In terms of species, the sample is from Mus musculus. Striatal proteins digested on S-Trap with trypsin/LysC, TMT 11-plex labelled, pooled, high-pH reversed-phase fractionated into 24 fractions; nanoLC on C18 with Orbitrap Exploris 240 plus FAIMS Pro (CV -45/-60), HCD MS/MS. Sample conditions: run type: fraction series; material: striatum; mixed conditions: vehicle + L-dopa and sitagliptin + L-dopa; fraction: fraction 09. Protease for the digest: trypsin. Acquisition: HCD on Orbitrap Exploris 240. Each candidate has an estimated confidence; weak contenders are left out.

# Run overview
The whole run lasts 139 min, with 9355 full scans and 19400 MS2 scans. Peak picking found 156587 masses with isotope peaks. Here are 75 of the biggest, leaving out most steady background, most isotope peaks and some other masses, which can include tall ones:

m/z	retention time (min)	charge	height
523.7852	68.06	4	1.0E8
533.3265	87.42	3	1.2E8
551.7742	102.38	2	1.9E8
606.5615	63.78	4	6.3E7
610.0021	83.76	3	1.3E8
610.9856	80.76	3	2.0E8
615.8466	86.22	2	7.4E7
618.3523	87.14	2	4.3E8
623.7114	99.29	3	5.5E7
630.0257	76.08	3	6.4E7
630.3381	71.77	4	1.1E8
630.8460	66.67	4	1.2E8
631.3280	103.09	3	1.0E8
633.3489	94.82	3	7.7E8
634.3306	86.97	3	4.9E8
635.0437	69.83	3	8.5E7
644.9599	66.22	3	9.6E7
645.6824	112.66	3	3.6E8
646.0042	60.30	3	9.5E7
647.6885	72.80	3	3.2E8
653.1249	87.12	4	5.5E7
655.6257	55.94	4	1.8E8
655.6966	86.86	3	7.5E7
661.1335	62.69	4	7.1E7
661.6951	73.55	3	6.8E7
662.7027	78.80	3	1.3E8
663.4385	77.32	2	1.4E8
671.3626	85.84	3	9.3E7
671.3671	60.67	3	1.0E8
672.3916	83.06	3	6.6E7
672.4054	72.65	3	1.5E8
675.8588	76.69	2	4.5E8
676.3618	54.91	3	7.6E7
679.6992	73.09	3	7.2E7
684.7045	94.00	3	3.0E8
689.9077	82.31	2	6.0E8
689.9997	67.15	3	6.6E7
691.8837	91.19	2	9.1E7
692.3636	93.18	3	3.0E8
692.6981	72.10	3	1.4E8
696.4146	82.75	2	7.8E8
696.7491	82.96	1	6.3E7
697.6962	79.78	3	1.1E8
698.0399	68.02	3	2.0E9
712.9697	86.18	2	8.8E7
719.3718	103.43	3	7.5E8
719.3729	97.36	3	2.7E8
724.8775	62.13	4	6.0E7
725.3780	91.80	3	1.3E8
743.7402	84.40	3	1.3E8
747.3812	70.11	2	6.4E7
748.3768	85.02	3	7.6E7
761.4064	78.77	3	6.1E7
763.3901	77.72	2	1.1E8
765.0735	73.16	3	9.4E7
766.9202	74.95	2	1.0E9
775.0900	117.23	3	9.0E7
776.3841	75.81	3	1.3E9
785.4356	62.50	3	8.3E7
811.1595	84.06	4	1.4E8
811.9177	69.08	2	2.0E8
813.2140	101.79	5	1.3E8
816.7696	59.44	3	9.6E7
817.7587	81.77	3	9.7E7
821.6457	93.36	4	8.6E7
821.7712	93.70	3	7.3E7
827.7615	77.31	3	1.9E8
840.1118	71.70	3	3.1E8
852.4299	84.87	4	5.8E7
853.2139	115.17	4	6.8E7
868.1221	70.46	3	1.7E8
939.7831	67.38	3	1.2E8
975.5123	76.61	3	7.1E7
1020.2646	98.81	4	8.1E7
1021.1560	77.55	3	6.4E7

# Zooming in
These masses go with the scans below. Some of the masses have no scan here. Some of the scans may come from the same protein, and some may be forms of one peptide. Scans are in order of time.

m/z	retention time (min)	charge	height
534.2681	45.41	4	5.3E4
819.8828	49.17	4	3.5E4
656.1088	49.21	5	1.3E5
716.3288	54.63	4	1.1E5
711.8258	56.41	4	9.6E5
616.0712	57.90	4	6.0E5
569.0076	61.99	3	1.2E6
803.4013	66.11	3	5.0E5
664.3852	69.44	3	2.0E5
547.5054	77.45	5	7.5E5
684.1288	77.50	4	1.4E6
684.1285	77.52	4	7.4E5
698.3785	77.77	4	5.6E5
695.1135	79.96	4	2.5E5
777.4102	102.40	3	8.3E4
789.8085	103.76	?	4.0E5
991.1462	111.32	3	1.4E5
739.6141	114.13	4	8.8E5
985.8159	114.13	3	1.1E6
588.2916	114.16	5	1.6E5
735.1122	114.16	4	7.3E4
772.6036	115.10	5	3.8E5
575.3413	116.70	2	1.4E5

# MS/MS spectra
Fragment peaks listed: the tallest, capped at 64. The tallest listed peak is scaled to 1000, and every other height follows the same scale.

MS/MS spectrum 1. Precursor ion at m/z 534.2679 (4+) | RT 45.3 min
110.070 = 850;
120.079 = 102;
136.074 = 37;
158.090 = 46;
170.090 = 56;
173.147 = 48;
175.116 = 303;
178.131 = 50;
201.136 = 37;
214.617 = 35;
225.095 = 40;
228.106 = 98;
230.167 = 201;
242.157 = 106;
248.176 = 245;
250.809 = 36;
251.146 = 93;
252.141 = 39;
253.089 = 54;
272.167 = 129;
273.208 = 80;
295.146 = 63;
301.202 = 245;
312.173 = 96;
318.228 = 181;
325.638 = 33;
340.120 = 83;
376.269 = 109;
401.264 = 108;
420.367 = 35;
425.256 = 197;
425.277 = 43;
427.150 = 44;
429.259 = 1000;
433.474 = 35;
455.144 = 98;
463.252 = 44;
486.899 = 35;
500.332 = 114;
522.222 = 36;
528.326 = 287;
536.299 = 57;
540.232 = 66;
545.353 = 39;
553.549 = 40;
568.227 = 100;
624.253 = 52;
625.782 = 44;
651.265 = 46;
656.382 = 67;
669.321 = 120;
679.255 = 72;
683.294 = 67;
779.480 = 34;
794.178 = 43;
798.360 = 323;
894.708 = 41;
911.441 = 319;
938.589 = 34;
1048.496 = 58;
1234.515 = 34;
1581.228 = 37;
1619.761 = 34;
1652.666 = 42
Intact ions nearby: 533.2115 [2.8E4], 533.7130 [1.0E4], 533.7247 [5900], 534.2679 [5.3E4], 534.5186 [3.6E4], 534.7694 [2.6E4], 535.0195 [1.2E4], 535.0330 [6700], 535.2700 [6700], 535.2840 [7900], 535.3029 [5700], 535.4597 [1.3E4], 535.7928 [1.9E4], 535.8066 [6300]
ID: (tmt)-AQVQLDSDHLEEDIHR (confidence 0.99)
Protein: Neurofilament medium polypeptide (Nefm, P08553)
Annotated peaks:
110.070 = 850 (imm(H));
120.079 = 102 (unassigned);
136.074 = 37 (unassigned);
158.090 = 46 (y1-NH3);
170.090 = 56 (unassigned);
173.147 = 48 (unassigned);
175.116 = 303 (y1);
178.131 = 50 (unassigned);
201.136 = 37 (unassigned);
214.617 = 35 (unassigned);
225.095 = 40 (int DH-CO);
228.106 = 98 (unassigned);
230.167 = 201 (intact tag);
242.157 = 106 (unassigned);
248.176 = 245 (unassigned);
250.809 = 36 (unassigned);
251.146 = 93 (int HL);
252.141 = 39 (unassigned);
253.089 = 54 (int DH);
272.167 = 129 (unassigned);
273.208 = 80 (a1);
295.146 = 63 (y2-NH3);
301.202 = 245 (b1);
312.173 = 96 (y2);
318.228 = 181 (unassigned);
325.638 = 33 (unassigned);
340.120 = 83 (int SDH);
376.269 = 109 (unassigned);
401.264 = 108 (a2);
420.367 = 35 (unassigned);
425.256 = 197 (y3);
425.277 = 43 (unassigned);
427.150 = 44 (unassigned);
429.259 = 1000 (b2);
433.474 = 35 (unassigned);
455.144 = 98 (int DSDH);
463.252 = 44 (unassigned);
486.899 = 35 (unassigned);
500.332 = 114 (a3);
522.222 = 36 (unassigned);
528.326 = 287 (b3);
536.299 = 57 (unassigned);
540.232 = 66 (unassigned);
545.353 = 39 (unassigned);
553.549 = 40 (unassigned);
568.227 = 100 (unassigned);
624.253 = 52 (unassigned);
625.782 = 44 (y10++);
651.265 = 46 (unassigned);
656.382 = 67 (b4);
669.321 = 120 (y5);
679.255 = 72 (unassigned);
683.294 = 67 (y11++);
779.480 = 34 (unassigned);
794.178 = 43 (unassigned);
798.360 = 323 (y6);
894.708 = 41 (unassigned);
911.441 = 319 (y7);
938.589 = 34 (unassigned);
1048.496 = 58 (y8);
1234.515 = 34 (unassigned);
1581.228 = 37 (unassigned);
1619.761 = 34 (unassigned);
1652.666 = 42 (unassigned)

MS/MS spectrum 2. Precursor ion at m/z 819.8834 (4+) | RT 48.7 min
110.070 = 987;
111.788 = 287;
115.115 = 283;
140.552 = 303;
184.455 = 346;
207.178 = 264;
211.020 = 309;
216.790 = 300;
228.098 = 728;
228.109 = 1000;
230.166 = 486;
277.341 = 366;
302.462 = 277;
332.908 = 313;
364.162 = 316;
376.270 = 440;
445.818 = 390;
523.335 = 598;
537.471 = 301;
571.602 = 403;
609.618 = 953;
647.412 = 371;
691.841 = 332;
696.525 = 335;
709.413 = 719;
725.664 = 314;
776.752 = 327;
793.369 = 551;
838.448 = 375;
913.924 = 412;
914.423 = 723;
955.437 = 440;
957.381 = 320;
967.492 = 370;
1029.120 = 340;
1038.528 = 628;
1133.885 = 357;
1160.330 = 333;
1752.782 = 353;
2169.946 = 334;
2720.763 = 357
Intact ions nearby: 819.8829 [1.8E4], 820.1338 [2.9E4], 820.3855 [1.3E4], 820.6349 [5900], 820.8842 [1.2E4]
ID: (tmt)-EIRSQLEC(cam)HSDQNM(ox)HQAEEWFK(tmt) (confidence 0.90)
Protein: Neurofilament medium polypeptide (Nefm, P08553)
Annotated peaks:
110.070 = 987 (imm(H));
111.788 = 287 (unassigned);
115.115 = 283 (unassigned);
140.552 = 303 (unassigned);
184.455 = 346 (unassigned);
207.178 = 264 (unassigned);
211.020 = 309 (unassigned);
216.790 = 300 (unassigned);
228.098 = 728 (unassigned);
228.109 = 1000 (unassigned);
230.166 = 486 (intact tag);
277.341 = 366 (unassigned);
302.462 = 277 (unassigned);
332.908 = 313 (unassigned);
364.162 = 316 (unassigned);
376.270 = 440 (y1);
445.818 = 390 (unassigned);
523.335 = 598 (y2);
537.471 = 301 (unassigned);
571.602 = 403 (b12+++);
609.618 = 953 (b13+++);
647.412 = 371 (unassigned);
691.841 = 332 (b9++);
696.525 = 335 (unassigned);
709.413 = 719 (y3);
725.664 = 314 (unassigned);
776.752 = 327 (unassigned);
793.369 = 551 (unassigned);
838.448 = 375 (y4);
913.924 = 412 (b13++);
914.423 = 723 (b13++ M+1);
955.437 = 440 (unassigned);
957.381 = 320 (unassigned);
967.492 = 370 (y5);
1029.120 = 340 (unassigned);
1038.528 = 628 (y6);
1133.885 = 357 (unassigned);
1160.330 = 333 (unassigned);
1752.782 = 353 (unassigned);
2169.946 = 334 (unassigned);
2720.763 = 357 (unassigned)

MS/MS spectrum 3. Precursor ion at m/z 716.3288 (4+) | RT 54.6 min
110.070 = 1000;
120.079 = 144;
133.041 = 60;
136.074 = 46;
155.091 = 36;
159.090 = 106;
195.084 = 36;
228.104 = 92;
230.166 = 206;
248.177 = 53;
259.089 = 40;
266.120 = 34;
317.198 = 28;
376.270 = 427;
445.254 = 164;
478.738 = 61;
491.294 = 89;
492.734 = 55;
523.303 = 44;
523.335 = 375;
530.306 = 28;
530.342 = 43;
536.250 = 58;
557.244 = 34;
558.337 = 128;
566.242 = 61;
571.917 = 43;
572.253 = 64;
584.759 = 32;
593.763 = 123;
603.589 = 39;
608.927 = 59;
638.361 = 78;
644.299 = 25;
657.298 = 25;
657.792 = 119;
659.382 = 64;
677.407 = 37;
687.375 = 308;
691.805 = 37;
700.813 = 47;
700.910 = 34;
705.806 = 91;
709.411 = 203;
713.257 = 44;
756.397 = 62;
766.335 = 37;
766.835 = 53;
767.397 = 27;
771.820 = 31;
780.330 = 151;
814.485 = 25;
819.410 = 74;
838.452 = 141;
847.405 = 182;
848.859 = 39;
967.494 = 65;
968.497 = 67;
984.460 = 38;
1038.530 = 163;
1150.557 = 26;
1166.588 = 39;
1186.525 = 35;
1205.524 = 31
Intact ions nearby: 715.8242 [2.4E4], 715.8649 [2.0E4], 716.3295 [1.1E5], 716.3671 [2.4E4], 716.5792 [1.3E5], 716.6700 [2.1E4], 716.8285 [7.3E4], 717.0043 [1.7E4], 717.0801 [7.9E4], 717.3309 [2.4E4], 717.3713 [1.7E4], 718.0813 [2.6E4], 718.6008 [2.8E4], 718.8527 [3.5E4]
Relative to scan 2, this peptide measures about 414.22 Da lighter. Recurring here: that scan's y1, y2, y3, y4, y5 and y6.
ID: (tmt)-SQLEC(cam)HSDQNMHQAEEWFK(tmt) (confidence 0.99)
Protein: Neurofilament medium polypeptide (Nefm, P08553)
Annotated peaks:
110.070 = 1000 (imm(H));
120.079 = 144 (imm(F));
133.041 = 60 (imm(C(cam)));
136.074 = 46 (unassigned);
155.091 = 36 (unassigned);
159.090 = 106 (imm(W));
195.084 = 36 (unassigned);
228.104 = 92 (unassigned);
230.166 = 206 (intact tag);
248.177 = 53 (unassigned);
259.089 = 40 (int EE);
266.120 = 34 (int HQ);
317.198 = 28 (b1);
376.270 = 427 (y1);
445.254 = 164 (b2);
478.738 = 61 (unassigned);
491.294 = 89 (unassigned);
492.734 = 55 (b6++);
523.303 = 44 (unassigned);
523.335 = 375 (y2);
530.306 = 28 (unassigned);
530.342 = 43 (a3);
536.250 = 58 (b7++);
557.244 = 34 (unassigned);
558.337 = 128 (b3);
566.242 = 61 (b12+++);
571.917 = 43 (unassigned);
572.253 = 64 (unassigned);
584.759 = 32 (b8-H2O++);
593.763 = 123 (b8++);
603.589 = 39 (unassigned);
608.927 = 59 (b13+++);
638.361 = 78 (unassigned);
644.299 = 25 (unassigned);
657.298 = 25 (unassigned);
657.792 = 119 (b9++);
659.382 = 64 (a4);
677.407 = 37 (unassigned);
687.375 = 308 (b4);
691.805 = 37 (unassigned);
700.813 = 47 (unassigned);
700.910 = 34 (unassigned);
705.806 = 91 (b10-H2O++);
709.411 = 203 (y3);
713.257 = 44 (unassigned);
756.397 = 62 (unassigned);
766.335 = 37 (unassigned);
766.835 = 53 (unassigned);
767.397 = 27 (unassigned);
771.820 = 31 (b11-NH3++);
780.330 = 151 (b11++);
814.485 = 25 (unassigned);
819.410 = 74 (a5);
838.452 = 141 (y4);
847.405 = 182 (b5);
848.859 = 39 (b12++);
967.494 = 65 (y5);
968.497 = 67 (y5 M+1);
984.460 = 38 (b6);
1038.530 = 163 (y6);
1150.557 = 26 (unassigned);
1166.588 = 39 (y7);
1186.525 = 35 (b8);
1205.524 = 31 (unassigned)

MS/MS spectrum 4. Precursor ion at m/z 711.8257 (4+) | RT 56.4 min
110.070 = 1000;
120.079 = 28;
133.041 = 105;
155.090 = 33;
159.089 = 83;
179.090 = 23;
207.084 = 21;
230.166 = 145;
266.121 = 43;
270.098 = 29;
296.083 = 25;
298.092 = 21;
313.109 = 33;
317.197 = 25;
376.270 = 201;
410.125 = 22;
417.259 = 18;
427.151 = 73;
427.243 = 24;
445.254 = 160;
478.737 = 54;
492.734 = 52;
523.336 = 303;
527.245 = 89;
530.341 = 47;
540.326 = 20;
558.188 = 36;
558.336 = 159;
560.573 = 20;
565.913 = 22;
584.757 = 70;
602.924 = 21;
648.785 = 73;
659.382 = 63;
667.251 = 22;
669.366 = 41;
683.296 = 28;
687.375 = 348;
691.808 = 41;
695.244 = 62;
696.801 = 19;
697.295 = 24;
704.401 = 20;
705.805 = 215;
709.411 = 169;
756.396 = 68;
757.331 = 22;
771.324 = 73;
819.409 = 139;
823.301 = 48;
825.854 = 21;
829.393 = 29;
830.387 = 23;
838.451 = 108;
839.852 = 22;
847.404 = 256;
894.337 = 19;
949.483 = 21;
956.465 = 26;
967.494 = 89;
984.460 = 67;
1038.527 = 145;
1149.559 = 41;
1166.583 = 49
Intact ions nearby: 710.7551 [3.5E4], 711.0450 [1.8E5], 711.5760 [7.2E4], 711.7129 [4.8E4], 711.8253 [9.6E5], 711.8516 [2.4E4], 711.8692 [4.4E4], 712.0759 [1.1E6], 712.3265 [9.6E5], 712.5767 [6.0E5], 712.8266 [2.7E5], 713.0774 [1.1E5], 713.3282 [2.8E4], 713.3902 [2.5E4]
Relative to scan 3, this peptide measures about 18.01 Da lighter. The peaks in common include that scan's b6++, y1, y2, y3, y4, y5, y6 and y7. Moved by the same mass, divided by the ion's charge: that scan's b7++ to 527.25, b8++ to 584.76, b9++ to 648.79, b11++ to 771.32, b12++ to 839.85.
ID: (tmt)-SQLEC(cam)HS(-h2o)DQNMHQAEEWFK(tmt) (confidence 0.85)
Protein: Neurofilament medium polypeptide (Nefm, P08553)
Annotated peaks:
110.070 = 1000 (imm(H));
120.079 = 28 (imm(F));
133.041 = 105 (imm(C(cam)));
155.090 = 33 (unassigned);
159.089 = 83 (imm(W));
179.090 = 23 (int HS(-h2o)-CO);
207.084 = 21 (int HS(-h2o));
230.166 = 145 (intact tag);
266.121 = 43 (int HQ);
270.098 = 29 (int C(cam)H-CO);
296.083 = 25 (unassigned);
298.092 = 21 (int C(cam)H);
313.109 = 33 (int S(-h2o)DQ);
317.197 = 25 (b1);
376.270 = 201 (y1);
410.125 = 22 (unassigned);
417.259 = 18 (a2);
427.151 = 73 (int S(-h2o)DQN);
427.243 = 24 (b2-H2O);
445.254 = 160 (b2);
478.737 = 54 (unassigned);
492.734 = 52 (b6++);
523.336 = 303 (y2);
527.245 = 89 (b7++);
530.341 = 47 (a3);
540.326 = 20 (b3-H2O);
558.188 = 36 (unassigned);
558.336 = 159 (b3);
560.573 = 20 (unassigned);
565.913 = 22 (unassigned);
584.757 = 70 (b8++);
602.924 = 21 (b13+++);
648.785 = 73 (b9++);
659.382 = 63 (a4);
667.251 = 22 (unassigned);
669.366 = 41 (b4-H2O);
683.296 = 28 (unassigned);
687.375 = 348 (b4);
691.808 = 41 (unassigned);
695.244 = 62 (unassigned);
696.801 = 19 (b10-H2O++);
697.295 = 24 (b10-NH3++);
704.401 = 20 (unassigned);
705.805 = 215 (b10++);
709.411 = 169 (y3);
756.396 = 68 (unassigned);
757.331 = 22 (unassigned);
771.324 = 73 (b11++);
819.409 = 139 (a5);
823.301 = 48 (unassigned);
825.854 = 21 (unassigned);
829.393 = 29 (b5-H2O);
830.387 = 23 (unassigned);
838.451 = 108 (y4);
839.852 = 22 (b12++);
847.404 = 256 (b5);
894.337 = 19 (unassigned);
949.483 = 21 (y5-H2O);
956.465 = 26 (a6);
967.494 = 89 (y5);
984.460 = 67 (b6);
1038.527 = 145 (y6);
1149.559 = 41 (y7-NH3);
1166.583 = 49 (y7)

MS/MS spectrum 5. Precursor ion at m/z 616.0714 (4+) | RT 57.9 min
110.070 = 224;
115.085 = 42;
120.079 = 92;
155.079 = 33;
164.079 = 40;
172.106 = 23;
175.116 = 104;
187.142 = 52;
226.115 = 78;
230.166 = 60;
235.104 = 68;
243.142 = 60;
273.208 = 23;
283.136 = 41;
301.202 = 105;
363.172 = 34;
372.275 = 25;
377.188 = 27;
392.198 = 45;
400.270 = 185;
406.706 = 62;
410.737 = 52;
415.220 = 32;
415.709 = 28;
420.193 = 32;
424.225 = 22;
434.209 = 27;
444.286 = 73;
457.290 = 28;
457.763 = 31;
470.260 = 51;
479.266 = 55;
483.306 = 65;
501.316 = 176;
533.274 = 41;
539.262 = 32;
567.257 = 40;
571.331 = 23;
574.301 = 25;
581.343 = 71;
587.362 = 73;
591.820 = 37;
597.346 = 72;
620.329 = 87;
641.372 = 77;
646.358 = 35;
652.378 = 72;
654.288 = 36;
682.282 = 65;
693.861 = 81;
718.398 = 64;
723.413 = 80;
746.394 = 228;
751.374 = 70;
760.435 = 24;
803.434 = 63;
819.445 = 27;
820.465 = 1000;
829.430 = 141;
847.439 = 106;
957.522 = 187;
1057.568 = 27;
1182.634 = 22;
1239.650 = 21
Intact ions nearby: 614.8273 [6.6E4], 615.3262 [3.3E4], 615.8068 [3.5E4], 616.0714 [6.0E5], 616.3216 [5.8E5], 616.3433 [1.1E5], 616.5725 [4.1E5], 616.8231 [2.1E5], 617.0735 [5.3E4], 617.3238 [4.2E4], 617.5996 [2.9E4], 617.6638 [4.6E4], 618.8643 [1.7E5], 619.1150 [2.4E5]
ID: (tmt)-AVTNMTLN(deam)FGPQHPAAHGVLR (confidence 0.98)
Protein: NADH dehydrogenase [ubiquinone] iron-sulfur protein 2, mitochondrial (Ndufs2, Q91WD5)
Annotated peaks:
110.070 = 224 (imm(H));
115.085 = 42 (unassigned);
120.079 = 92 (imm(F));
155.079 = 33 (int GP);
164.079 = 40 (unassigned);
172.106 = 23 (unassigned);
175.116 = 104 (y1);
187.142 = 52 (unassigned);
226.115 = 78 (int PQ);
230.166 = 60 (intact tag);
235.104 = 68 (unassigned);
243.142 = 60 (unassigned);
273.208 = 23 (a1);
283.136 = 41 (int GPQ);
301.202 = 105 (b1);
363.172 = 34 (int PQH);
372.275 = 25 (a2);
377.188 = 27 (int HPAA);
392.198 = 45 (unassigned);
400.270 = 185 (b2);
406.706 = 62 (unassigned);
410.737 = 52 (y8++);
415.220 = 32 (unassigned);
415.709 = 28 (unassigned);
420.193 = 32 (int GPQH);
424.225 = 22 (unassigned);
434.209 = 27 (int QHPA);
444.286 = 73 (y4);
457.290 = 28 (unassigned);
457.763 = 31 (unassigned);
470.260 = 51 (unassigned);
479.266 = 55 (y9++);
483.306 = 65 (b3-H2O);
501.316 = 176 (b3);
533.274 = 41 (int PAAHGV);
539.262 = 32 (unassigned);
567.257 = 40 (unassigned);
571.331 = 23 (unassigned);
574.301 = 25 (unassigned);
581.343 = 71 (y5);
587.362 = 73 (unassigned);
591.820 = 37 (y11++);
597.346 = 72 (b4-H2O);
620.329 = 87 (y12++);
641.372 = 77 (unassigned);
646.358 = 35 (unassigned);
652.378 = 72 (y6);
654.288 = 36 (unassigned);
682.282 = 65 (unassigned);
693.861 = 81 (y13++);
718.398 = 64 (a5);
723.413 = 80 (y7);
746.394 = 228 (b5);
751.374 = 70 (y14++);
760.435 = 24 (unassigned);
803.434 = 63 (y8-NH3);
819.445 = 27 (a6);
820.465 = 1000 (y8);
829.430 = 141 (b6-H2O);
847.439 = 106 (b6);
957.522 = 187 (y9);
1057.568 = 27 (unassigned);
1182.634 = 22 (y11);
1239.650 = 21 (y12)

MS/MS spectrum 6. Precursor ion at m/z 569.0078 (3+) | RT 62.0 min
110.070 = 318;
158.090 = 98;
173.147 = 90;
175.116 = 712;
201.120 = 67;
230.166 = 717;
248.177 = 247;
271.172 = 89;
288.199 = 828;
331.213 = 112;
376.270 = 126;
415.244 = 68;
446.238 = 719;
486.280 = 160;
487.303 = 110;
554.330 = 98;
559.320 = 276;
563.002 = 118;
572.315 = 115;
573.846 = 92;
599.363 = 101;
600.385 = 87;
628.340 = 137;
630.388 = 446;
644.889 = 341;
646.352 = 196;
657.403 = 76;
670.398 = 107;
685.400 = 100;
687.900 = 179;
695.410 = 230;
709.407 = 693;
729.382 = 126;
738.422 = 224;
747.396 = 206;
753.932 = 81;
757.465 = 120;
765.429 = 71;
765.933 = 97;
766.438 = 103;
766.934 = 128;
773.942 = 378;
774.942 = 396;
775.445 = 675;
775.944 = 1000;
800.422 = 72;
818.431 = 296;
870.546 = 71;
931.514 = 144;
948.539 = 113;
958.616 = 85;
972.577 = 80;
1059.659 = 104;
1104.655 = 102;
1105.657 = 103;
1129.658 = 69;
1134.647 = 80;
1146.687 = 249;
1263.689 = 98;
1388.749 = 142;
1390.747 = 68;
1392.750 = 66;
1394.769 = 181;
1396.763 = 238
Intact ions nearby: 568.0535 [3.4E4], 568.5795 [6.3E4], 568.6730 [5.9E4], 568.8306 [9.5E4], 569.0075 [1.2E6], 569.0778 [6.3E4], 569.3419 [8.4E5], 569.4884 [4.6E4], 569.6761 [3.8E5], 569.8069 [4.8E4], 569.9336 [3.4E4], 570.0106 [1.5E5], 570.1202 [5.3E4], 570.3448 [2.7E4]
ID: (tmt)-TDISTALK(tmt)EIR (confidence 0.99)
Protein: Neurofilament medium polypeptide (Nefm, P08553)
Annotated peaks:
110.070 = 318 (unassigned);
158.090 = 98 (y1-NH3);
173.147 = 90 (unassigned);
175.116 = 712 (y1);
201.120 = 67 (int IS);
230.166 = 717 (intact tag);
248.177 = 247 (unassigned);
271.172 = 89 (y2-NH3);
288.199 = 828 (y2);
331.213 = 112 (b1);
376.270 = 126 (unassigned);
415.244 = 68 (unassigned);
446.238 = 719 (b2);
486.280 = 160 (unassigned);
487.303 = 110 (int K(tmt)E);
554.330 = 98 (unassigned);
559.320 = 276 (b3);
563.002 = 118 (precursor-H2O+++);
572.315 = 115 (unassigned);
573.846 = 92 (y8++);
599.363 = 101 (unassigned);
600.385 = 87 (int LK(tmt)E);
628.340 = 137 (b4-H2O);
630.388 = 446 (y9++);
644.889 = 341 (b8++);
646.352 = 196 (b4);
657.403 = 76 (unassigned);
670.398 = 107 (unassigned);
685.400 = 100 (unassigned);
687.900 = 179 (y10++);
695.410 = 230 (unassigned);
709.407 = 693 (b9++);
729.382 = 126 (b5-H2O);
738.422 = 224 (unassigned);
747.396 = 206 (b5);
753.932 = 81 (unassigned);
757.465 = 120 (y4-NH3);
765.429 = 71 (unassigned);
765.933 = 97 (unassigned);
766.438 = 103 (unassigned);
766.934 = 128 (unassigned);
773.942 = 378 (unassigned);
774.942 = 396 (unassigned);
775.445 = 675 (unassigned);
775.944 = 1000 (unassigned);
800.422 = 72 (b6-H2O);
818.431 = 296 (b6);
870.546 = 71 (y5-NH3);
931.514 = 144 (b7);
948.539 = 113 (unassigned);
958.616 = 85 (y6);
972.577 = 80 (unassigned);
1059.659 = 104 (y7);
1104.655 = 102 (unassigned);
1105.657 = 103 (unassigned);
1129.658 = 69 (y8-NH3);
1134.647 = 80 (unassigned);
1146.687 = 249 (y8);
1263.689 = 98 (unassigned);
1388.749 = 142 (unassigned);
1390.747 = 68 (unassigned);
1392.750 = 66 (unassigned);
1394.769 = 181 (unassigned);
1396.763 = 238 (unassigned)

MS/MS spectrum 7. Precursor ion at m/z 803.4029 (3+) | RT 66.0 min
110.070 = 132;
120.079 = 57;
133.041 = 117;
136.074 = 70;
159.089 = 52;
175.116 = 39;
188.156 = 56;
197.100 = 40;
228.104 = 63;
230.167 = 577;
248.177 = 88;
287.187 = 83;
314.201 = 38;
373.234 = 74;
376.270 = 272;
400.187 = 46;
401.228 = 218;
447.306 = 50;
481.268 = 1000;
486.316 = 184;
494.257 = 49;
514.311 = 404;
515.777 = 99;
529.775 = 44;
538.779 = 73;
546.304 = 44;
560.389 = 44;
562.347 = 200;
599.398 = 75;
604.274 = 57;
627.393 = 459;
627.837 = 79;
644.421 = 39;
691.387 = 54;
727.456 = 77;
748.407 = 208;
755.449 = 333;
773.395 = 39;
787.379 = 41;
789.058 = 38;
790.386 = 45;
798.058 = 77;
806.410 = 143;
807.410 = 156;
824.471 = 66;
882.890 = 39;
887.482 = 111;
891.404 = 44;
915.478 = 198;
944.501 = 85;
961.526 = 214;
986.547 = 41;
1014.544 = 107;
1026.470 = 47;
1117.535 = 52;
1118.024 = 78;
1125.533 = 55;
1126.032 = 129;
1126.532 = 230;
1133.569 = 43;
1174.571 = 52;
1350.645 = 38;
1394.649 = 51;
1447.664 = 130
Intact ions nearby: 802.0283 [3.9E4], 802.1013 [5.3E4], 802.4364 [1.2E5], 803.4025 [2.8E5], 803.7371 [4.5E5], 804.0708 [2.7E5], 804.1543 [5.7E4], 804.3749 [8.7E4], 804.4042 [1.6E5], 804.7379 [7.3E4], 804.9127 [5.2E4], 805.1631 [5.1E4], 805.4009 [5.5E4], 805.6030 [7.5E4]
ID: (tmt)-GNLLQC(cam)VC(cam)TGN(deam)GRGEWK(tmt) (confidence 0.99)
Protein: Fibronectin (Fn1, Q3TBB4)
Annotated peaks:
110.070 = 132 (unassigned);
120.079 = 57 (unassigned);
133.041 = 117 (imm(C(cam)));
136.074 = 70 (unassigned);
159.089 = 52 (imm(W));
175.116 = 39 (unassigned);
188.156 = 56 (unassigned);
197.100 = 40 (unassigned);
228.104 = 63 (unassigned);
230.167 = 577 (intact tag);
248.177 = 88 (unassigned);
287.187 = 83 (b1);
314.201 = 38 (unassigned);
373.234 = 74 (a2);
376.270 = 272 (y1);
400.187 = 46 (int GRGE);
401.228 = 218 (b2);
447.306 = 50 (unassigned);
481.268 = 1000 (y6++);
486.316 = 184 (a3);
494.257 = 49 (unassigned);
514.311 = 404 (b3);
515.777 = 99 (unassigned);
529.775 = 44 (y7-H2O++);
538.779 = 73 (y7++);
546.304 = 44 (unassigned);
560.389 = 44 (unassigned);
562.347 = 200 (y2);
599.398 = 75 (a4);
604.274 = 57 (unassigned);
627.393 = 459 (b4);
627.837 = 79 (unassigned);
644.421 = 39 (unassigned);
691.387 = 54 (y3);
727.456 = 77 (a5);
748.407 = 208 (y4);
755.449 = 333 (b5);
773.395 = 39 (unassigned);
787.379 = 41 (unassigned);
789.058 = 38 (unassigned);
790.386 = 45 (unassigned);
798.058 = 77 (unassigned);
806.410 = 143 (unassigned);
807.410 = 156 (unassigned);
824.471 = 66 (unassigned);
882.890 = 39 (y13-NH3++);
887.482 = 111 (y5-NH3);
891.404 = 44 (y13++);
915.478 = 198 (b6);
944.501 = 85 (y6-NH3);
961.526 = 214 (y6);
986.547 = 41 (a7);
1014.544 = 107 (b7);
1026.470 = 47 (unassigned);
1117.535 = 52 (unassigned);
1118.024 = 78 (unassigned);
1125.533 = 55 (unassigned);
1126.032 = 129 (unassigned);
1126.532 = 230 (unassigned);
1133.569 = 43 (y8);
1174.571 = 52 (b8);
1350.645 = 38 (unassigned);
1394.649 = 51 (y10);
1447.664 = 130 (b11)

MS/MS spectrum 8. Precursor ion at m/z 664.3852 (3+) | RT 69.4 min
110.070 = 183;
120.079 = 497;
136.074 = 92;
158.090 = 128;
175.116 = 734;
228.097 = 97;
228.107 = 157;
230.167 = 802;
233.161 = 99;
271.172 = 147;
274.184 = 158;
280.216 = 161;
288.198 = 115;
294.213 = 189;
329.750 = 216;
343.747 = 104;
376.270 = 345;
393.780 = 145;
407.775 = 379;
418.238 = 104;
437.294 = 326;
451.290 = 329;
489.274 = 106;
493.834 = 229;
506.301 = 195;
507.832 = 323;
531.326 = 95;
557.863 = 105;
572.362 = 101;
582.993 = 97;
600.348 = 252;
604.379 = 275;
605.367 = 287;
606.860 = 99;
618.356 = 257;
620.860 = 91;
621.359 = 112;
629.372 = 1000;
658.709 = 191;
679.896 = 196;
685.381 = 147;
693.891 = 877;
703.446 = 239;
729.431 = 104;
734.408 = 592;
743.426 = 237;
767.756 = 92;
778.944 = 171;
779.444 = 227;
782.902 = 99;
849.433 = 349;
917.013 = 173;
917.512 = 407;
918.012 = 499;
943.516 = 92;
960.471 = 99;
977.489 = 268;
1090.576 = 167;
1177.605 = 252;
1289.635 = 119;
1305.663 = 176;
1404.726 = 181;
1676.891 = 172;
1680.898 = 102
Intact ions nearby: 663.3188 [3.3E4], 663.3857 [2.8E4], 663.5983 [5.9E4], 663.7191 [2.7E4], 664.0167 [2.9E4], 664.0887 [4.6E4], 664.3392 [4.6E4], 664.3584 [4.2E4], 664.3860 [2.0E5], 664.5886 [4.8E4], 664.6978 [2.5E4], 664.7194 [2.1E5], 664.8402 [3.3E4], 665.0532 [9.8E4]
ID: (tmt)-K(tmt)VQSLQDEVAFLR (confidence 0.99)
Protein: Neurofilament medium polypeptide (Nefm, P08553)
Annotated peaks:
110.070 = 183 (unassigned);
120.079 = 497 (imm(F));
136.074 = 92 (unassigned);
158.090 = 128 (y1-NH3);
175.116 = 734 (y1);
228.097 = 97 (unassigned);
228.107 = 157 (unassigned);
230.167 = 802 (intact tag);
233.161 = 99 (unassigned);
271.172 = 147 (y2-NH3);
274.184 = 158 (unassigned);
280.216 = 161 (unassigned);
288.198 = 115 (y2);
294.213 = 189 (b1++);
329.750 = 216 (unassigned);
343.747 = 104 (b2++);
376.270 = 345 (unassigned);
393.780 = 145 (unassigned);
407.775 = 379 (b3++);
418.238 = 104 (y3-NH3);
437.294 = 326 (unassigned);
451.290 = 329 (b4++);
489.274 = 106 (y4-NH3);
493.834 = 229 (unassigned);
506.301 = 195 (y4);
507.832 = 323 (b5++);
531.326 = 95 (unassigned);
557.863 = 105 (unassigned);
572.362 = 101 (unassigned);
582.993 = 97 (unassigned);
600.348 = 252 (unassigned);
604.379 = 275 (unassigned);
605.367 = 287 (y5);
606.860 = 99 (unassigned);
618.356 = 257 (unassigned);
620.860 = 91 (b7-NH3++);
621.359 = 112 (b7-NH3++ M+1);
629.372 = 1000 (b7++);
658.709 = 191 (precursor-NH3+++);
679.896 = 196 (unassigned);
685.381 = 147 (b8-NH3++);
693.891 = 877 (b8++);
703.446 = 239 (unassigned);
729.431 = 104 (unassigned);
734.408 = 592 (y6);
743.426 = 237 (b9++);
767.756 = 92 (unassigned);
778.944 = 171 (b10++);
779.444 = 227 (b10++ M+1);
782.902 = 99 (unassigned);
849.433 = 349 (y7);
917.013 = 173 (unassigned);
917.512 = 407 (unassigned);
918.012 = 499 (unassigned);
943.516 = 92 (unassigned);
960.471 = 99 (y8-NH3);
977.489 = 268 (y8);
1090.576 = 167 (y9);
1177.605 = 252 (y10);
1289.635 = 119 (unassigned);
1305.663 = 176 (y11);
1404.726 = 181 (y12);
1676.891 = 172 (unassigned);
1680.898 = 102 (unassigned)

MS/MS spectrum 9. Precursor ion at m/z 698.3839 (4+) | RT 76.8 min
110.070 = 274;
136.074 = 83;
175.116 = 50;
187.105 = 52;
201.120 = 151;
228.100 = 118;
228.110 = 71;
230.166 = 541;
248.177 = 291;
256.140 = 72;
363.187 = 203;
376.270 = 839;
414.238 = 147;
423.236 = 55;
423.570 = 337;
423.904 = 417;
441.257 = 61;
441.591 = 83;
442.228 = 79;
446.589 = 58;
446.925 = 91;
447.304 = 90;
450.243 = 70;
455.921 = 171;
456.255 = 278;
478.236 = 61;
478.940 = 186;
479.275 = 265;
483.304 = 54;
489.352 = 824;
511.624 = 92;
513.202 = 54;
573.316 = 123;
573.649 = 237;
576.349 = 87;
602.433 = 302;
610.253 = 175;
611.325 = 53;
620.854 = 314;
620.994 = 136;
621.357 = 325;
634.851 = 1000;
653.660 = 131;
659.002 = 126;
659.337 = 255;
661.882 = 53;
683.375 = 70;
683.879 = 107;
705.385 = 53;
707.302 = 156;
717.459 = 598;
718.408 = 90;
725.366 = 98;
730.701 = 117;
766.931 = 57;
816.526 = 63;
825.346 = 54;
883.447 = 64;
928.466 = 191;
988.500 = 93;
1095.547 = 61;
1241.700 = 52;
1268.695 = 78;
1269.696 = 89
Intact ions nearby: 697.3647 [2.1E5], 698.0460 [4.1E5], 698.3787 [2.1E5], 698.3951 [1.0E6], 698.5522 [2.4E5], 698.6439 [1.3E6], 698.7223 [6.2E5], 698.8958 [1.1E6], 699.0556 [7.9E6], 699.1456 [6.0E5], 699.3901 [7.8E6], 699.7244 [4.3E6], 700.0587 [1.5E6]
ID: (tmt)-ETAH(cam)WK(tmt)PPPWNDVDILK(tmt) (confidence 0.70)
Protein: NADH dehydrogenase [ubiquinone] iron-sulfur protein 2, mitochondrial (Ndufs2, Q91WD5), if the peptide is right
Annotated peaks:
110.070 = 274 (imm(H));
136.074 = 83 (unassigned);
175.116 = 50 (unassigned);
187.105 = 52 (unassigned);
201.120 = 151 (unassigned);
228.100 = 118 (unassigned);
228.110 = 71 (unassigned);
230.166 = 541 (intact tag);
248.177 = 291 (unassigned);
256.140 = 72 (unassigned);
363.187 = 203 (b4++);
376.270 = 839 (y1);
414.238 = 147 (unassigned);
423.236 = 55 (unassigned);
423.570 = 337 (b6+++);
423.904 = 417 (b6+++ M+1);
441.257 = 61 (unassigned);
441.591 = 83 (unassigned);
442.228 = 79 (unassigned);
446.589 = 58 (unassigned);
446.925 = 91 (unassigned);
447.304 = 90 (unassigned);
450.243 = 70 (unassigned);
455.921 = 171 (b7+++);
456.255 = 278 (b7+++ M+1);
478.236 = 61 (int PPPW);
478.940 = 186 (unassigned);
479.275 = 265 (unassigned);
483.304 = 54 (unassigned);
489.352 = 824 (y2);
511.624 = 92 (unassigned);
513.202 = 54 (int PWND);
573.316 = 123 (unassigned);
573.649 = 237 (unassigned);
576.349 = 87 (unassigned);
602.433 = 302 (y3);
610.253 = 175 (int PPWND);
611.325 = 53 (unassigned);
620.854 = 314 (unassigned);
620.994 = 136 (unassigned);
621.357 = 325 (unassigned);
634.851 = 1000 (b6++);
653.660 = 131 (unassigned);
659.002 = 126 (b12+++);
659.337 = 255 (b12+++ M+1);
661.882 = 53 (unassigned);
683.375 = 70 (b7++);
683.879 = 107 (b7++ M+1);
705.385 = 53 (unassigned);
707.302 = 156 (int PPPWND);
717.459 = 598 (y4);
718.408 = 90 (unassigned);
725.366 = 98 (b4);
730.701 = 117 (unassigned);
766.931 = 57 (unassigned);
816.526 = 63 (y5);
825.346 = 54 (unassigned);
883.447 = 64 (unassigned);
928.466 = 191 (unassigned);
988.500 = 93 (unassigned);
1095.547 = 61 (unassigned);
1241.700 = 52 (unassigned);
1268.695 = 78 (b6);
1269.696 = 89 (b6 M+1)

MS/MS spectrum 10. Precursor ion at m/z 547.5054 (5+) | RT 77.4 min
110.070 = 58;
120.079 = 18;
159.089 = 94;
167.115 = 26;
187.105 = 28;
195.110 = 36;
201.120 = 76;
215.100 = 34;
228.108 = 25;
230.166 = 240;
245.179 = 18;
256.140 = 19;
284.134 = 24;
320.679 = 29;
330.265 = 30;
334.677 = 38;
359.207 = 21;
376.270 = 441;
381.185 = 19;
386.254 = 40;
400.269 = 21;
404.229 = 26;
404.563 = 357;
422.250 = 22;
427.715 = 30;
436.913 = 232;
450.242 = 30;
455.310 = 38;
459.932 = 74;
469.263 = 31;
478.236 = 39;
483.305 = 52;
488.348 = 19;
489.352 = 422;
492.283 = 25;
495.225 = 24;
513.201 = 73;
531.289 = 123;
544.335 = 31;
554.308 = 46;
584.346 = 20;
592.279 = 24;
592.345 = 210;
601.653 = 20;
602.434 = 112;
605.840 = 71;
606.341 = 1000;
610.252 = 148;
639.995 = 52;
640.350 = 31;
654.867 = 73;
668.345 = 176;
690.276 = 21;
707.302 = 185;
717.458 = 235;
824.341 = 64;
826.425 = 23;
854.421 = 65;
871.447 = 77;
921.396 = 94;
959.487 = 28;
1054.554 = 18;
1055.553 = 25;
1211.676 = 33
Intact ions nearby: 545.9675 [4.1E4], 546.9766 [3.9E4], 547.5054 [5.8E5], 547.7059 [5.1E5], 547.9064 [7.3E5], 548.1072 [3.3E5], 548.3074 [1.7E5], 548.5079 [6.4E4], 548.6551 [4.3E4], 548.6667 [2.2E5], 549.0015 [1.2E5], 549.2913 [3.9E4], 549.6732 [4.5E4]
ID: (tmt)-ETAHWK(tmt)PPPWNDVDILK(tmt) (confidence 0.99)
Protein: NADH dehydrogenase [ubiquinone] iron-sulfur protein 2, mitochondrial (Ndufs2, Q91WD5)
Annotated peaks:
110.070 = 58 (imm(H));
120.079 = 18 (unassigned);
159.089 = 94 (imm(W));
167.115 = 26 (int PP-CO);
187.105 = 28 (int DV-CO);
195.110 = 36 (int PP);
201.120 = 76 (unassigned);
215.100 = 34 (int DV);
228.108 = 25 (unassigned);
230.166 = 240 (intact tag);
245.179 = 18 (y2++);
256.140 = 19 (int PW-CO);
284.134 = 24 (int PW);
320.679 = 29 (unassigned);
330.265 = 30 (unassigned);
334.677 = 38 (b4++);
359.207 = 21 (b1);
376.270 = 441 (y1);
381.185 = 19 (int PPW);
386.254 = 40 (unassigned);
400.269 = 21 (unassigned);
404.229 = 26 (unassigned);
404.563 = 357 (b6+++);
422.250 = 22 (unassigned);
427.715 = 30 (b5++);
436.913 = 232 (b7+++);
450.242 = 30 (unassigned);
455.310 = 38 (int K(tmt)P);
459.932 = 74 (unassigned);
469.263 = 31 (b8+++);
478.236 = 39 (int PPPW);
483.305 = 52 (unassigned);
488.348 = 19 (unassigned);
489.352 = 422 (y2);
492.283 = 25 (unassigned);
495.225 = 24 (int PPWN);
513.201 = 73 (int PWND);
531.289 = 123 (b3);
544.335 = 31 (int WK(tmt));
554.308 = 46 (unassigned);
584.346 = 20 (unassigned);
592.279 = 24 (int PPPWN);
592.345 = 210 (unassigned);
601.653 = 20 (b11+++);
602.434 = 112 (y3);
605.840 = 71 (unassigned);
606.341 = 1000 (b6++);
610.252 = 148 (int PPWND);
639.995 = 52 (b12+++);
640.350 = 31 (a4);
654.867 = 73 (b7++);
668.345 = 176 (b4);
690.276 = 21 (unassigned);
707.302 = 185 (int PPPWND);
717.458 = 235 (y4);
824.341 = 64 (unassigned);
826.425 = 23 (a5);
854.421 = 65 (b5);
871.447 = 77 (unassigned);
921.396 = 94 (unassigned);
959.487 = 28 (b12++);
1054.554 = 18 (unassigned);
1055.553 = 25 (unassigned);
1211.676 = 33 (b6)

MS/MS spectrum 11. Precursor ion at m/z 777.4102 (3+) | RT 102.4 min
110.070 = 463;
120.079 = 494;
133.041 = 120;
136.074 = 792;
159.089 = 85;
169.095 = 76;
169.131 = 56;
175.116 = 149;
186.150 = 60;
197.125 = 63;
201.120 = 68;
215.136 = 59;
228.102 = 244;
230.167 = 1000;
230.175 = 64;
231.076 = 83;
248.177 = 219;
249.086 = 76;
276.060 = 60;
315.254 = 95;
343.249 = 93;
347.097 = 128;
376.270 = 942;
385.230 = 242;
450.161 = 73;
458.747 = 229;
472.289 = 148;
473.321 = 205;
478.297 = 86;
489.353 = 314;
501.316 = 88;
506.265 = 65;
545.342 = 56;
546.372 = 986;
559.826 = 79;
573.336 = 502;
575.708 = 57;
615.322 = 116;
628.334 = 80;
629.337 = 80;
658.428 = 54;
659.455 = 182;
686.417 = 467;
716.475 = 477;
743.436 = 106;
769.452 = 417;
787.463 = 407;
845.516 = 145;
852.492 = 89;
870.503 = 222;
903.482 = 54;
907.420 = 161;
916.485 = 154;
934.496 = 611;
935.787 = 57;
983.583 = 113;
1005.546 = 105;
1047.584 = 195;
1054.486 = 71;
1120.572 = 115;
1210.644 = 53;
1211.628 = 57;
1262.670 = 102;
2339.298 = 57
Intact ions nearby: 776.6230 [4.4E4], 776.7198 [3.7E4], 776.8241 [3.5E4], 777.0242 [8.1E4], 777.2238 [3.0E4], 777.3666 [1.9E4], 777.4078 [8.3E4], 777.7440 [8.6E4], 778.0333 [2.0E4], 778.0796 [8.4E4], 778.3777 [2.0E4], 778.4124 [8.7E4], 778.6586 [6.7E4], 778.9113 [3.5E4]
ID: (tmt)-IETITM(ox)IYDC(cam)EGLGLK(tmt) (confidence 0.99)
Protein: SEC14-like protein 2 (Sec14l2, Q99J08)
Annotated peaks:
110.070 = 463 (unassigned);
120.079 = 494 (unassigned);
133.041 = 120 (imm(C(cam)));
136.074 = 792 (imm(Y));
159.089 = 85 (unassigned);
169.095 = 76 (unassigned);
169.131 = 56 (unassigned);
175.116 = 149 (unassigned);
186.150 = 60 (unassigned);
197.125 = 63 (int TI-H2O);
201.120 = 68 (unassigned);
215.136 = 59 (int TI);
228.102 = 244 (unassigned);
230.167 = 1000 (intact tag);
230.175 = 64 (unassigned);
231.076 = 83 (int TM(ox)-H2O);
248.177 = 219 (unassigned);
249.086 = 76 (int TM(ox));
276.060 = 60 (int DC(cam));
315.254 = 95 (a1);
343.249 = 93 (b1);
347.097 = 128 (int C(cam)EG);
376.270 = 942 (y1);
385.230 = 242 (unassigned);
450.161 = 73 (unassigned);
458.747 = 229 (unassigned);
472.289 = 148 (b2);
473.321 = 205 (unassigned);
478.297 = 86 (unassigned);
489.353 = 314 (y2);
501.316 = 88 (unassigned);
506.265 = 65 (unassigned);
545.342 = 56 (a3);
546.372 = 986 (y3);
559.826 = 79 (unassigned);
573.336 = 502 (b3);
575.708 = 57 (unassigned);
615.322 = 116 (unassigned);
628.334 = 80 (unassigned);
629.337 = 80 (unassigned);
658.428 = 54 (a4);
659.455 = 182 (y4);
686.417 = 467 (b4);
716.475 = 477 (y5);
743.436 = 106 (unassigned);
769.452 = 417 (b5-H2O);
787.463 = 407 (b5);
845.516 = 145 (y6);
852.492 = 89 (unassigned);
870.503 = 222 (b6-CH4SO);
903.482 = 54 (unassigned);
907.420 = 161 (unassigned);
916.485 = 154 (b6-H2O);
934.496 = 611 (b6);
935.787 = 57 (unassigned);
983.583 = 113 (b7-CH4SO);
1005.546 = 105 (y7);
1047.584 = 195 (b7);
1054.486 = 71 (unassigned);
1120.572 = 115 (y8);
1210.644 = 53 (b8);
1211.628 = 57 (unassigned);
1262.670 = 102 (unassigned);
2339.298 = 57 (unassigned)

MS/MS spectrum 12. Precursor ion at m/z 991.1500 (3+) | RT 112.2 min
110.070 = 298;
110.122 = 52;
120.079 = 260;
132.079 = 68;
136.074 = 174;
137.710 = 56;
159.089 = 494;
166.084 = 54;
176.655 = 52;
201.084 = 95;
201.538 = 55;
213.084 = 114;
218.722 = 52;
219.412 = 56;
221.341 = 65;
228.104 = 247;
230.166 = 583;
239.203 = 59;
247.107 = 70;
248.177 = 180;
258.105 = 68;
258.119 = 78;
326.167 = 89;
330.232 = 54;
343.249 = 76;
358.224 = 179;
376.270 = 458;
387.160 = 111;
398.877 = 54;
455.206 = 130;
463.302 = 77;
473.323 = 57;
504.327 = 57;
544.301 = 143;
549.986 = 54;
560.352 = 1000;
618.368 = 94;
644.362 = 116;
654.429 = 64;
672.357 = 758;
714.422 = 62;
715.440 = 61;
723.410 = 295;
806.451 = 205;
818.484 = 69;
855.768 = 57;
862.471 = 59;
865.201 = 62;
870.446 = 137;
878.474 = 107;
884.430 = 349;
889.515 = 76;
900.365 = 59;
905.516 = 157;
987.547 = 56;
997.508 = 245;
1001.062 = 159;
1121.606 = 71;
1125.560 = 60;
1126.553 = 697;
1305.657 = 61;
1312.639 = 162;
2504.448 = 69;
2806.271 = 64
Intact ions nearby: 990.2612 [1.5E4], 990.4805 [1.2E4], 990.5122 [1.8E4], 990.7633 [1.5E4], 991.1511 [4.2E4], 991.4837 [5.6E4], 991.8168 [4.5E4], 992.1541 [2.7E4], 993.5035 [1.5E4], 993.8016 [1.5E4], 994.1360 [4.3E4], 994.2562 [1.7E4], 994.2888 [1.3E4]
ID: (tmt)-QWQPDIEWAEQFSGAVM(ox)YPSK(tmt) (confidence 0.99)
Protein: NADH dehydrogenase [ubiquinone] iron-sulfur protein 2, mitochondrial (Ndufs2, Q91WD5)
Annotated peaks:
110.070 = 298 (unassigned);
110.122 = 52 (unassigned);
120.079 = 260 (imm(F));
132.079 = 68 (unassigned);
136.074 = 174 (imm(Y));
137.710 = 56 (unassigned);
159.089 = 494 (imm(W));
166.084 = 54 (unassigned);
176.655 = 52 (unassigned);
201.084 = 95 (int AE);
201.538 = 55 (unassigned);
213.084 = 114 (int PD);
218.722 = 52 (unassigned);
219.412 = 56 (unassigned);
221.341 = 65 (unassigned);
228.104 = 247 (unassigned);
230.166 = 583 (intact tag);
239.203 = 59 (unassigned);
247.107 = 70 (int VM(ox));
248.177 = 180 (unassigned);
258.105 = 68 (int EQ);
258.119 = 78 (int WA);
326.167 = 89 (int PDI);
330.232 = 54 (a1);
343.249 = 76 (unassigned);
358.224 = 179 (b1);
376.270 = 458 (y1);
387.160 = 111 (int EWA);
398.877 = 54 (unassigned);
455.206 = 130 (int PDIE);
463.302 = 77 (y2);
473.323 = 57 (unassigned);
504.327 = 57 (unassigned);
544.301 = 143 (b2);
549.986 = 54 (unassigned);
560.352 = 1000 (y3);
618.368 = 94 (unassigned);
644.362 = 116 (a3);
654.429 = 64 (unassigned);
672.357 = 758 (b3);
714.422 = 62 (unassigned);
715.440 = 61 (unassigned);
723.410 = 295 (y4);
806.451 = 205 (y5-CH4SO);
818.484 = 69 (unassigned);
855.768 = 57 (unassigned);
862.471 = 59 (unassigned);
865.201 = 62 (unassigned);
870.446 = 137 (y5);
878.474 = 107 (unassigned);
884.430 = 349 (b5);
889.515 = 76 (unassigned);
900.365 = 59 (unassigned);
905.516 = 157 (y6-CH4SO);
987.547 = 56 (unassigned);
997.508 = 245 (b6);
1001.062 = 159 (unassigned);
1121.606 = 71 (unassigned);
1125.560 = 60 (unassigned);
1126.553 = 697 (b7);
1305.657 = 61 (unassigned);
1312.639 = 162 (b8);
2504.448 = 69 (unassigned);
2806.271 = 64 (unassigned)

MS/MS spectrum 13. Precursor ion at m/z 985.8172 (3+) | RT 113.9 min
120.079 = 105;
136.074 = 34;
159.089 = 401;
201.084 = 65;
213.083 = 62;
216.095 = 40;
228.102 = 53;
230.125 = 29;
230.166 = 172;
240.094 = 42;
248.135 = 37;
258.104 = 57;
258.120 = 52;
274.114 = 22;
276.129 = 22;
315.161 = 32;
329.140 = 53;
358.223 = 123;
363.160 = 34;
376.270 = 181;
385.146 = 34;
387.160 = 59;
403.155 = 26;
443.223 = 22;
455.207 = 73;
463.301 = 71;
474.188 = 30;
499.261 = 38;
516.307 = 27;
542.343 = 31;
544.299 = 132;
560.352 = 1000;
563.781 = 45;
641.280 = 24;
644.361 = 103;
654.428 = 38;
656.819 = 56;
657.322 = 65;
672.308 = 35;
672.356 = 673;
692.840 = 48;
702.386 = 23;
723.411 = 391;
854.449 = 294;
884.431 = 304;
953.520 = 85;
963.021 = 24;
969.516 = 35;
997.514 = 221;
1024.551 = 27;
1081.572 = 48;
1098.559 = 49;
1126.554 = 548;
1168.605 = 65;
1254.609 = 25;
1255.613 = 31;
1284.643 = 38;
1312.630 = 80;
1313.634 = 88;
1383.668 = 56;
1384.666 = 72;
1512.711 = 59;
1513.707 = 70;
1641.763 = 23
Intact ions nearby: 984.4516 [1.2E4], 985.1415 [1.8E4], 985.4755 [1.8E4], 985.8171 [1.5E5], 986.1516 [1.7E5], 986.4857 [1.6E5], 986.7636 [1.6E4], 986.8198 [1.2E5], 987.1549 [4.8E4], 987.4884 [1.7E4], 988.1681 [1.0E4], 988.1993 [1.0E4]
Against scan 12, this peptide measures about 16.00 Da lighter. Recurring here: scan 12's b5, b6, b7, b8, y1, y2, y3 and y4. Moved by the same mass: that scan's y5 to 854.45.
ID: (tmt)-QWQPDIEWAEQFSGAVMYPSK(tmt) (confidence 0.99)
Protein: NADH dehydrogenase [ubiquinone] iron-sulfur protein 2, mitochondrial (Ndufs2, Q91WD5)
Annotated peaks:
120.079 = 105 (imm(F));
136.074 = 34 (imm(Y));
159.089 = 401 (imm(W));
201.084 = 65 (int AE);
213.083 = 62 (int PD);
216.095 = 40 (int SGA);
228.102 = 53 (unassigned);
230.125 = 29 (int WA-CO);
230.166 = 172 (intact tag);
240.094 = 42 (int EQ-H2O);
248.135 = 37 (int QF-CO);
258.104 = 57 (int EQ);
258.120 = 52 (int WA);
274.114 = 22 (unassigned);
276.129 = 22 (int QF);
315.161 = 32 (int SGAV);
329.140 = 53 (int AEQ);
358.223 = 123 (b1);
363.160 = 34 (int QFS);
376.270 = 181 (y1);
385.146 = 34 (unassigned);
387.160 = 59 (int EWA);
403.155 = 26 (unassigned);
443.223 = 22 (unassigned);
455.207 = 73 (int PDIE);
463.301 = 71 (y2);
474.188 = 30 (unassigned);
499.261 = 38 (unassigned);
516.307 = 27 (a2);
542.343 = 31 (y3-H2O);
544.299 = 132 (b2);
560.352 = 1000 (y3);
563.781 = 45 (unassigned);
641.280 = 24 (int PDIEW);
644.361 = 103 (a3);
654.428 = 38 (unassigned);
656.819 = 56 (unassigned);
657.322 = 65 (unassigned);
672.308 = 35 (unassigned);
672.356 = 673 (b3);
692.840 = 48 (unassigned);
702.386 = 23 (unassigned);
723.411 = 391 (y4);
854.449 = 294 (y5);
884.431 = 304 (b5);
953.520 = 85 (y6);
963.021 = 24 (unassigned);
969.516 = 35 (a6);
997.514 = 221 (b6);
1024.551 = 27 (y7);
1081.572 = 48 (y8);
1098.559 = 49 (a7);
1126.554 = 548 (b7);
1168.605 = 65 (y9);
1254.609 = 25 (unassigned);
1255.613 = 31 (unassigned);
1284.643 = 38 (a8);
1312.630 = 80 (b8);
1313.634 = 88 (b8 M+1);
1383.668 = 56 (b9);
1384.666 = 72 (b9 M+1);
1512.711 = 59 (b10);
1513.707 = 70 (b10 M+1);
1641.763 = 23 (unassigned)

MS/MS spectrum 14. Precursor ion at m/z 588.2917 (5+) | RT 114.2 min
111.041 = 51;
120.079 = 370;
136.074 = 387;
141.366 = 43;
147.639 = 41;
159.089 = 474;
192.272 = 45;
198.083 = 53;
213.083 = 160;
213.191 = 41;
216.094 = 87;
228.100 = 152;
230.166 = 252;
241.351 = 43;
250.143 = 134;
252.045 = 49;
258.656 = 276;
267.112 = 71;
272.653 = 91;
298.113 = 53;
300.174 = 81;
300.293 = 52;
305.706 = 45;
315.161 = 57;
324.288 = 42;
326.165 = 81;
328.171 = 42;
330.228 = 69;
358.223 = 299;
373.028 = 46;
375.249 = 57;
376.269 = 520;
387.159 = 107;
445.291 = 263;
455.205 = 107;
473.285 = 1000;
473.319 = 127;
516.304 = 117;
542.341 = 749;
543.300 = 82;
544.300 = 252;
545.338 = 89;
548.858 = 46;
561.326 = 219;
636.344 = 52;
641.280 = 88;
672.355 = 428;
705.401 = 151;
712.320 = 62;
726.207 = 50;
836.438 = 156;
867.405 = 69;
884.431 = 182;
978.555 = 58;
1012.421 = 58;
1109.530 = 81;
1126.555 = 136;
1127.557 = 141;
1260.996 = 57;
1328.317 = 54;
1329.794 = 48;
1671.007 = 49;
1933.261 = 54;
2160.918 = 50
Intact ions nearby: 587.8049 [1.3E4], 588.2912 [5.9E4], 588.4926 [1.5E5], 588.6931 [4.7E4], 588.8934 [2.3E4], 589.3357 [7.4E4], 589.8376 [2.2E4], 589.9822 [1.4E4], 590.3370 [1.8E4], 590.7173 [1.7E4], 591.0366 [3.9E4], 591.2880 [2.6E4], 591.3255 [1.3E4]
Against scan 13, the neutral mass is about 18.01 Da lighter. Shared peaks include scan 13's b1, b2, b3, b5, b7 and y1. Moved by the same mass: scan 13's y2 to 445.29, y3 to 542.34, y4 to 705.40, y5 to 836.44.
ID: (tmt)-QWQPDIEWAEQFSGAVMYPS(-h2o)K(tmt) (confidence 0.90)
Protein: NADH dehydrogenase [ubiquinone] iron-sulfur protein 2, mitochondrial (Ndufs2, Q91WD5)
Annotated peaks:
111.041 = 51 (unassigned);
120.079 = 370 (imm(F));
136.074 = 387 (imm(Y));
141.366 = 43 (unassigned);
147.639 = 41 (unassigned);
159.089 = 474 (imm(W));
192.272 = 45 (unassigned);
198.083 = 53 (int SGA-H2O);
213.083 = 160 (int PD);
213.191 = 41 (unassigned);
216.094 = 87 (int SGA);
228.100 = 152 (unassigned);
230.166 = 252 (intact tag);
241.351 = 43 (unassigned);
250.143 = 134 (unassigned);
252.045 = 49 (unassigned);
258.656 = 276 (unassigned);
267.112 = 71 (unassigned);
272.653 = 91 (unassigned);
298.113 = 53 (unassigned);
300.174 = 81 (unassigned);
300.293 = 52 (unassigned);
305.706 = 45 (unassigned);
315.161 = 57 (int SGAV);
324.288 = 42 (unassigned);
326.165 = 81 (int PDI);
328.171 = 42 (unassigned);
330.228 = 69 (a1);
358.223 = 299 (b1);
373.028 = 46 (unassigned);
375.249 = 57 (unassigned);
376.269 = 520 (y1);
387.159 = 107 (int EWA);
445.291 = 263 (y2);
455.205 = 107 (int PDIE);
473.285 = 1000 (unassigned);
473.319 = 127 (unassigned);
516.304 = 117 (a2);
542.341 = 749 (y3);
543.300 = 82 (unassigned);
544.300 = 252 (b2);
545.338 = 89 (unassigned);
548.858 = 46 (unassigned);
561.326 = 219 (unassigned);
636.344 = 52 (unassigned);
641.280 = 88 (int PDIEW);
672.355 = 428 (b3);
705.401 = 151 (y4);
712.320 = 62 (int PDIEWA);
726.207 = 50 (unassigned);
836.438 = 156 (y5);
867.405 = 69 (b5-NH3);
884.431 = 182 (b5);
978.555 = 58 (unassigned);
1012.421 = 58 (unassigned);
1109.530 = 81 (b7-NH3);
1126.555 = 136 (b7);
1127.557 = 141 (b7 M+1);
1260.996 = 57 (unassigned);
1328.317 = 54 (unassigned);
1329.794 = 48 (unassigned);
1671.007 = 49 (unassigned);
1933.261 = 54 (unassigned);
2160.918 = 50 (unassigned)

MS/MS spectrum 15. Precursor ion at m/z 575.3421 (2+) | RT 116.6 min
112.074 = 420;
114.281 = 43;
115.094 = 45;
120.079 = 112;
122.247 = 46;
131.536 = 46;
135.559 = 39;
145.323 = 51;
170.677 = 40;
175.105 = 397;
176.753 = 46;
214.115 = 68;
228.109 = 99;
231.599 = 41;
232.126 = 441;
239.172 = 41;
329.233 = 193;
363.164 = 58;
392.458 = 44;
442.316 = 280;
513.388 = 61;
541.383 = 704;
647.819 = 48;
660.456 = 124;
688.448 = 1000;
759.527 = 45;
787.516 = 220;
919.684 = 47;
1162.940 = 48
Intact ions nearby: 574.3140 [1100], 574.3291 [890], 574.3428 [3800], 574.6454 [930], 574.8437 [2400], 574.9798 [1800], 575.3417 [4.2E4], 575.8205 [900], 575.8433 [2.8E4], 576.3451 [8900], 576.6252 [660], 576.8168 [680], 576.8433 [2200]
ID: unassigned

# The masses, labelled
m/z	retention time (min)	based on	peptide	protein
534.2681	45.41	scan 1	(tmt)-AQVQLDSDHLEEDIHR	Nefm
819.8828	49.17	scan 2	(tmt)-EIRSQLEC(cam)HSDQNM(ox)HQAEEWFK(tmt)	Nefm
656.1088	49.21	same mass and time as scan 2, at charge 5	(tmt)-EIRSQLEC(cam)HSDQNM(ox)HQAEEWFK(tmt)	Nefm
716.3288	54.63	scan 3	(tmt)-SQLEC(cam)HSDQNMHQAEEWFK(tmt)	Nefm
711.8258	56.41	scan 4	(tmt)-SQLEC(cam)HS(-h2o)DQNMHQAEEWFK(tmt)	Nefm
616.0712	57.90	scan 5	(tmt)-AVTNMTLN(deam)FGPQHPAAHGVLR	Ndufs2
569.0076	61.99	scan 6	(tmt)-TDISTALK(tmt)EIR	Nefm
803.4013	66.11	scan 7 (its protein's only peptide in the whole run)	(tmt)-GNLLQC(cam)VC(cam)TGN(deam)GRGEWK(tmt)	Fn1 (rests on one peptide)
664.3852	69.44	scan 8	(tmt)-K(tmt)VQSLQDEVAFLR	Nefm
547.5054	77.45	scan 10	(tmt)-ETAHWK(tmt)PPPWNDVDILK(tmt)	Ndufs2
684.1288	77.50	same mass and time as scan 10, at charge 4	(tmt)-ETAHWK(tmt)PPPWNDVDILK(tmt)	Ndufs2
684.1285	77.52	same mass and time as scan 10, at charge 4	(tmt)-ETAHWK(tmt)PPPWNDVDILK(tmt)	Ndufs2
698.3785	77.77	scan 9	(tmt)-ETAH(cam)WK(tmt)PPPWNDVDILK(tmt) (uncertain)	Ndufs2, if the peptide is right
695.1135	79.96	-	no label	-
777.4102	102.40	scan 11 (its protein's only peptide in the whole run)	(tmt)-IETITM(ox)IYDC(cam)EGLGLK(tmt)	Sec14l2 (rests on one peptide)
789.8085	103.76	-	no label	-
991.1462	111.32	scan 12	(tmt)-QWQPDIEWAEQFSGAVM(ox)YPSK(tmt)	Ndufs2
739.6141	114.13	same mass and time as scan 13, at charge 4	(tmt)-QWQPDIEWAEQFSGAVMYPSK(tmt)	Ndufs2
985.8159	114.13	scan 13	(tmt)-QWQPDIEWAEQFSGAVMYPSK(tmt)	Ndufs2
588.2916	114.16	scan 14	(tmt)-QWQPDIEWAEQFSGAVMYPS(-h2o)K(tmt)	Ndufs2
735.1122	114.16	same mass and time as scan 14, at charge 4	(tmt)-QWQPDIEWAEQFSGAVMYPS(-h2o)K(tmt)	Ndufs2
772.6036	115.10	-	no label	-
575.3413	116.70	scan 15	no label	-

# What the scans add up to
- Scans 1, 2, 3, 4, 6 and 8: 5 peptides of Neurofilament medium polypeptide (Nefm, P08553). These scans cover residues 167-182, 221-233 and 262-291 of its 848 residues.
- Scans 5, 10, 12, 13 and 14: 3 peptides of NADH dehydrogenase [ubiquinone] iron-sulfur protein 2, mitochondrial (Ndufs2, Q91WD5). These scans cover residues 36-73 and 76-96 of its 463 residues. Scan 9 may belong here too.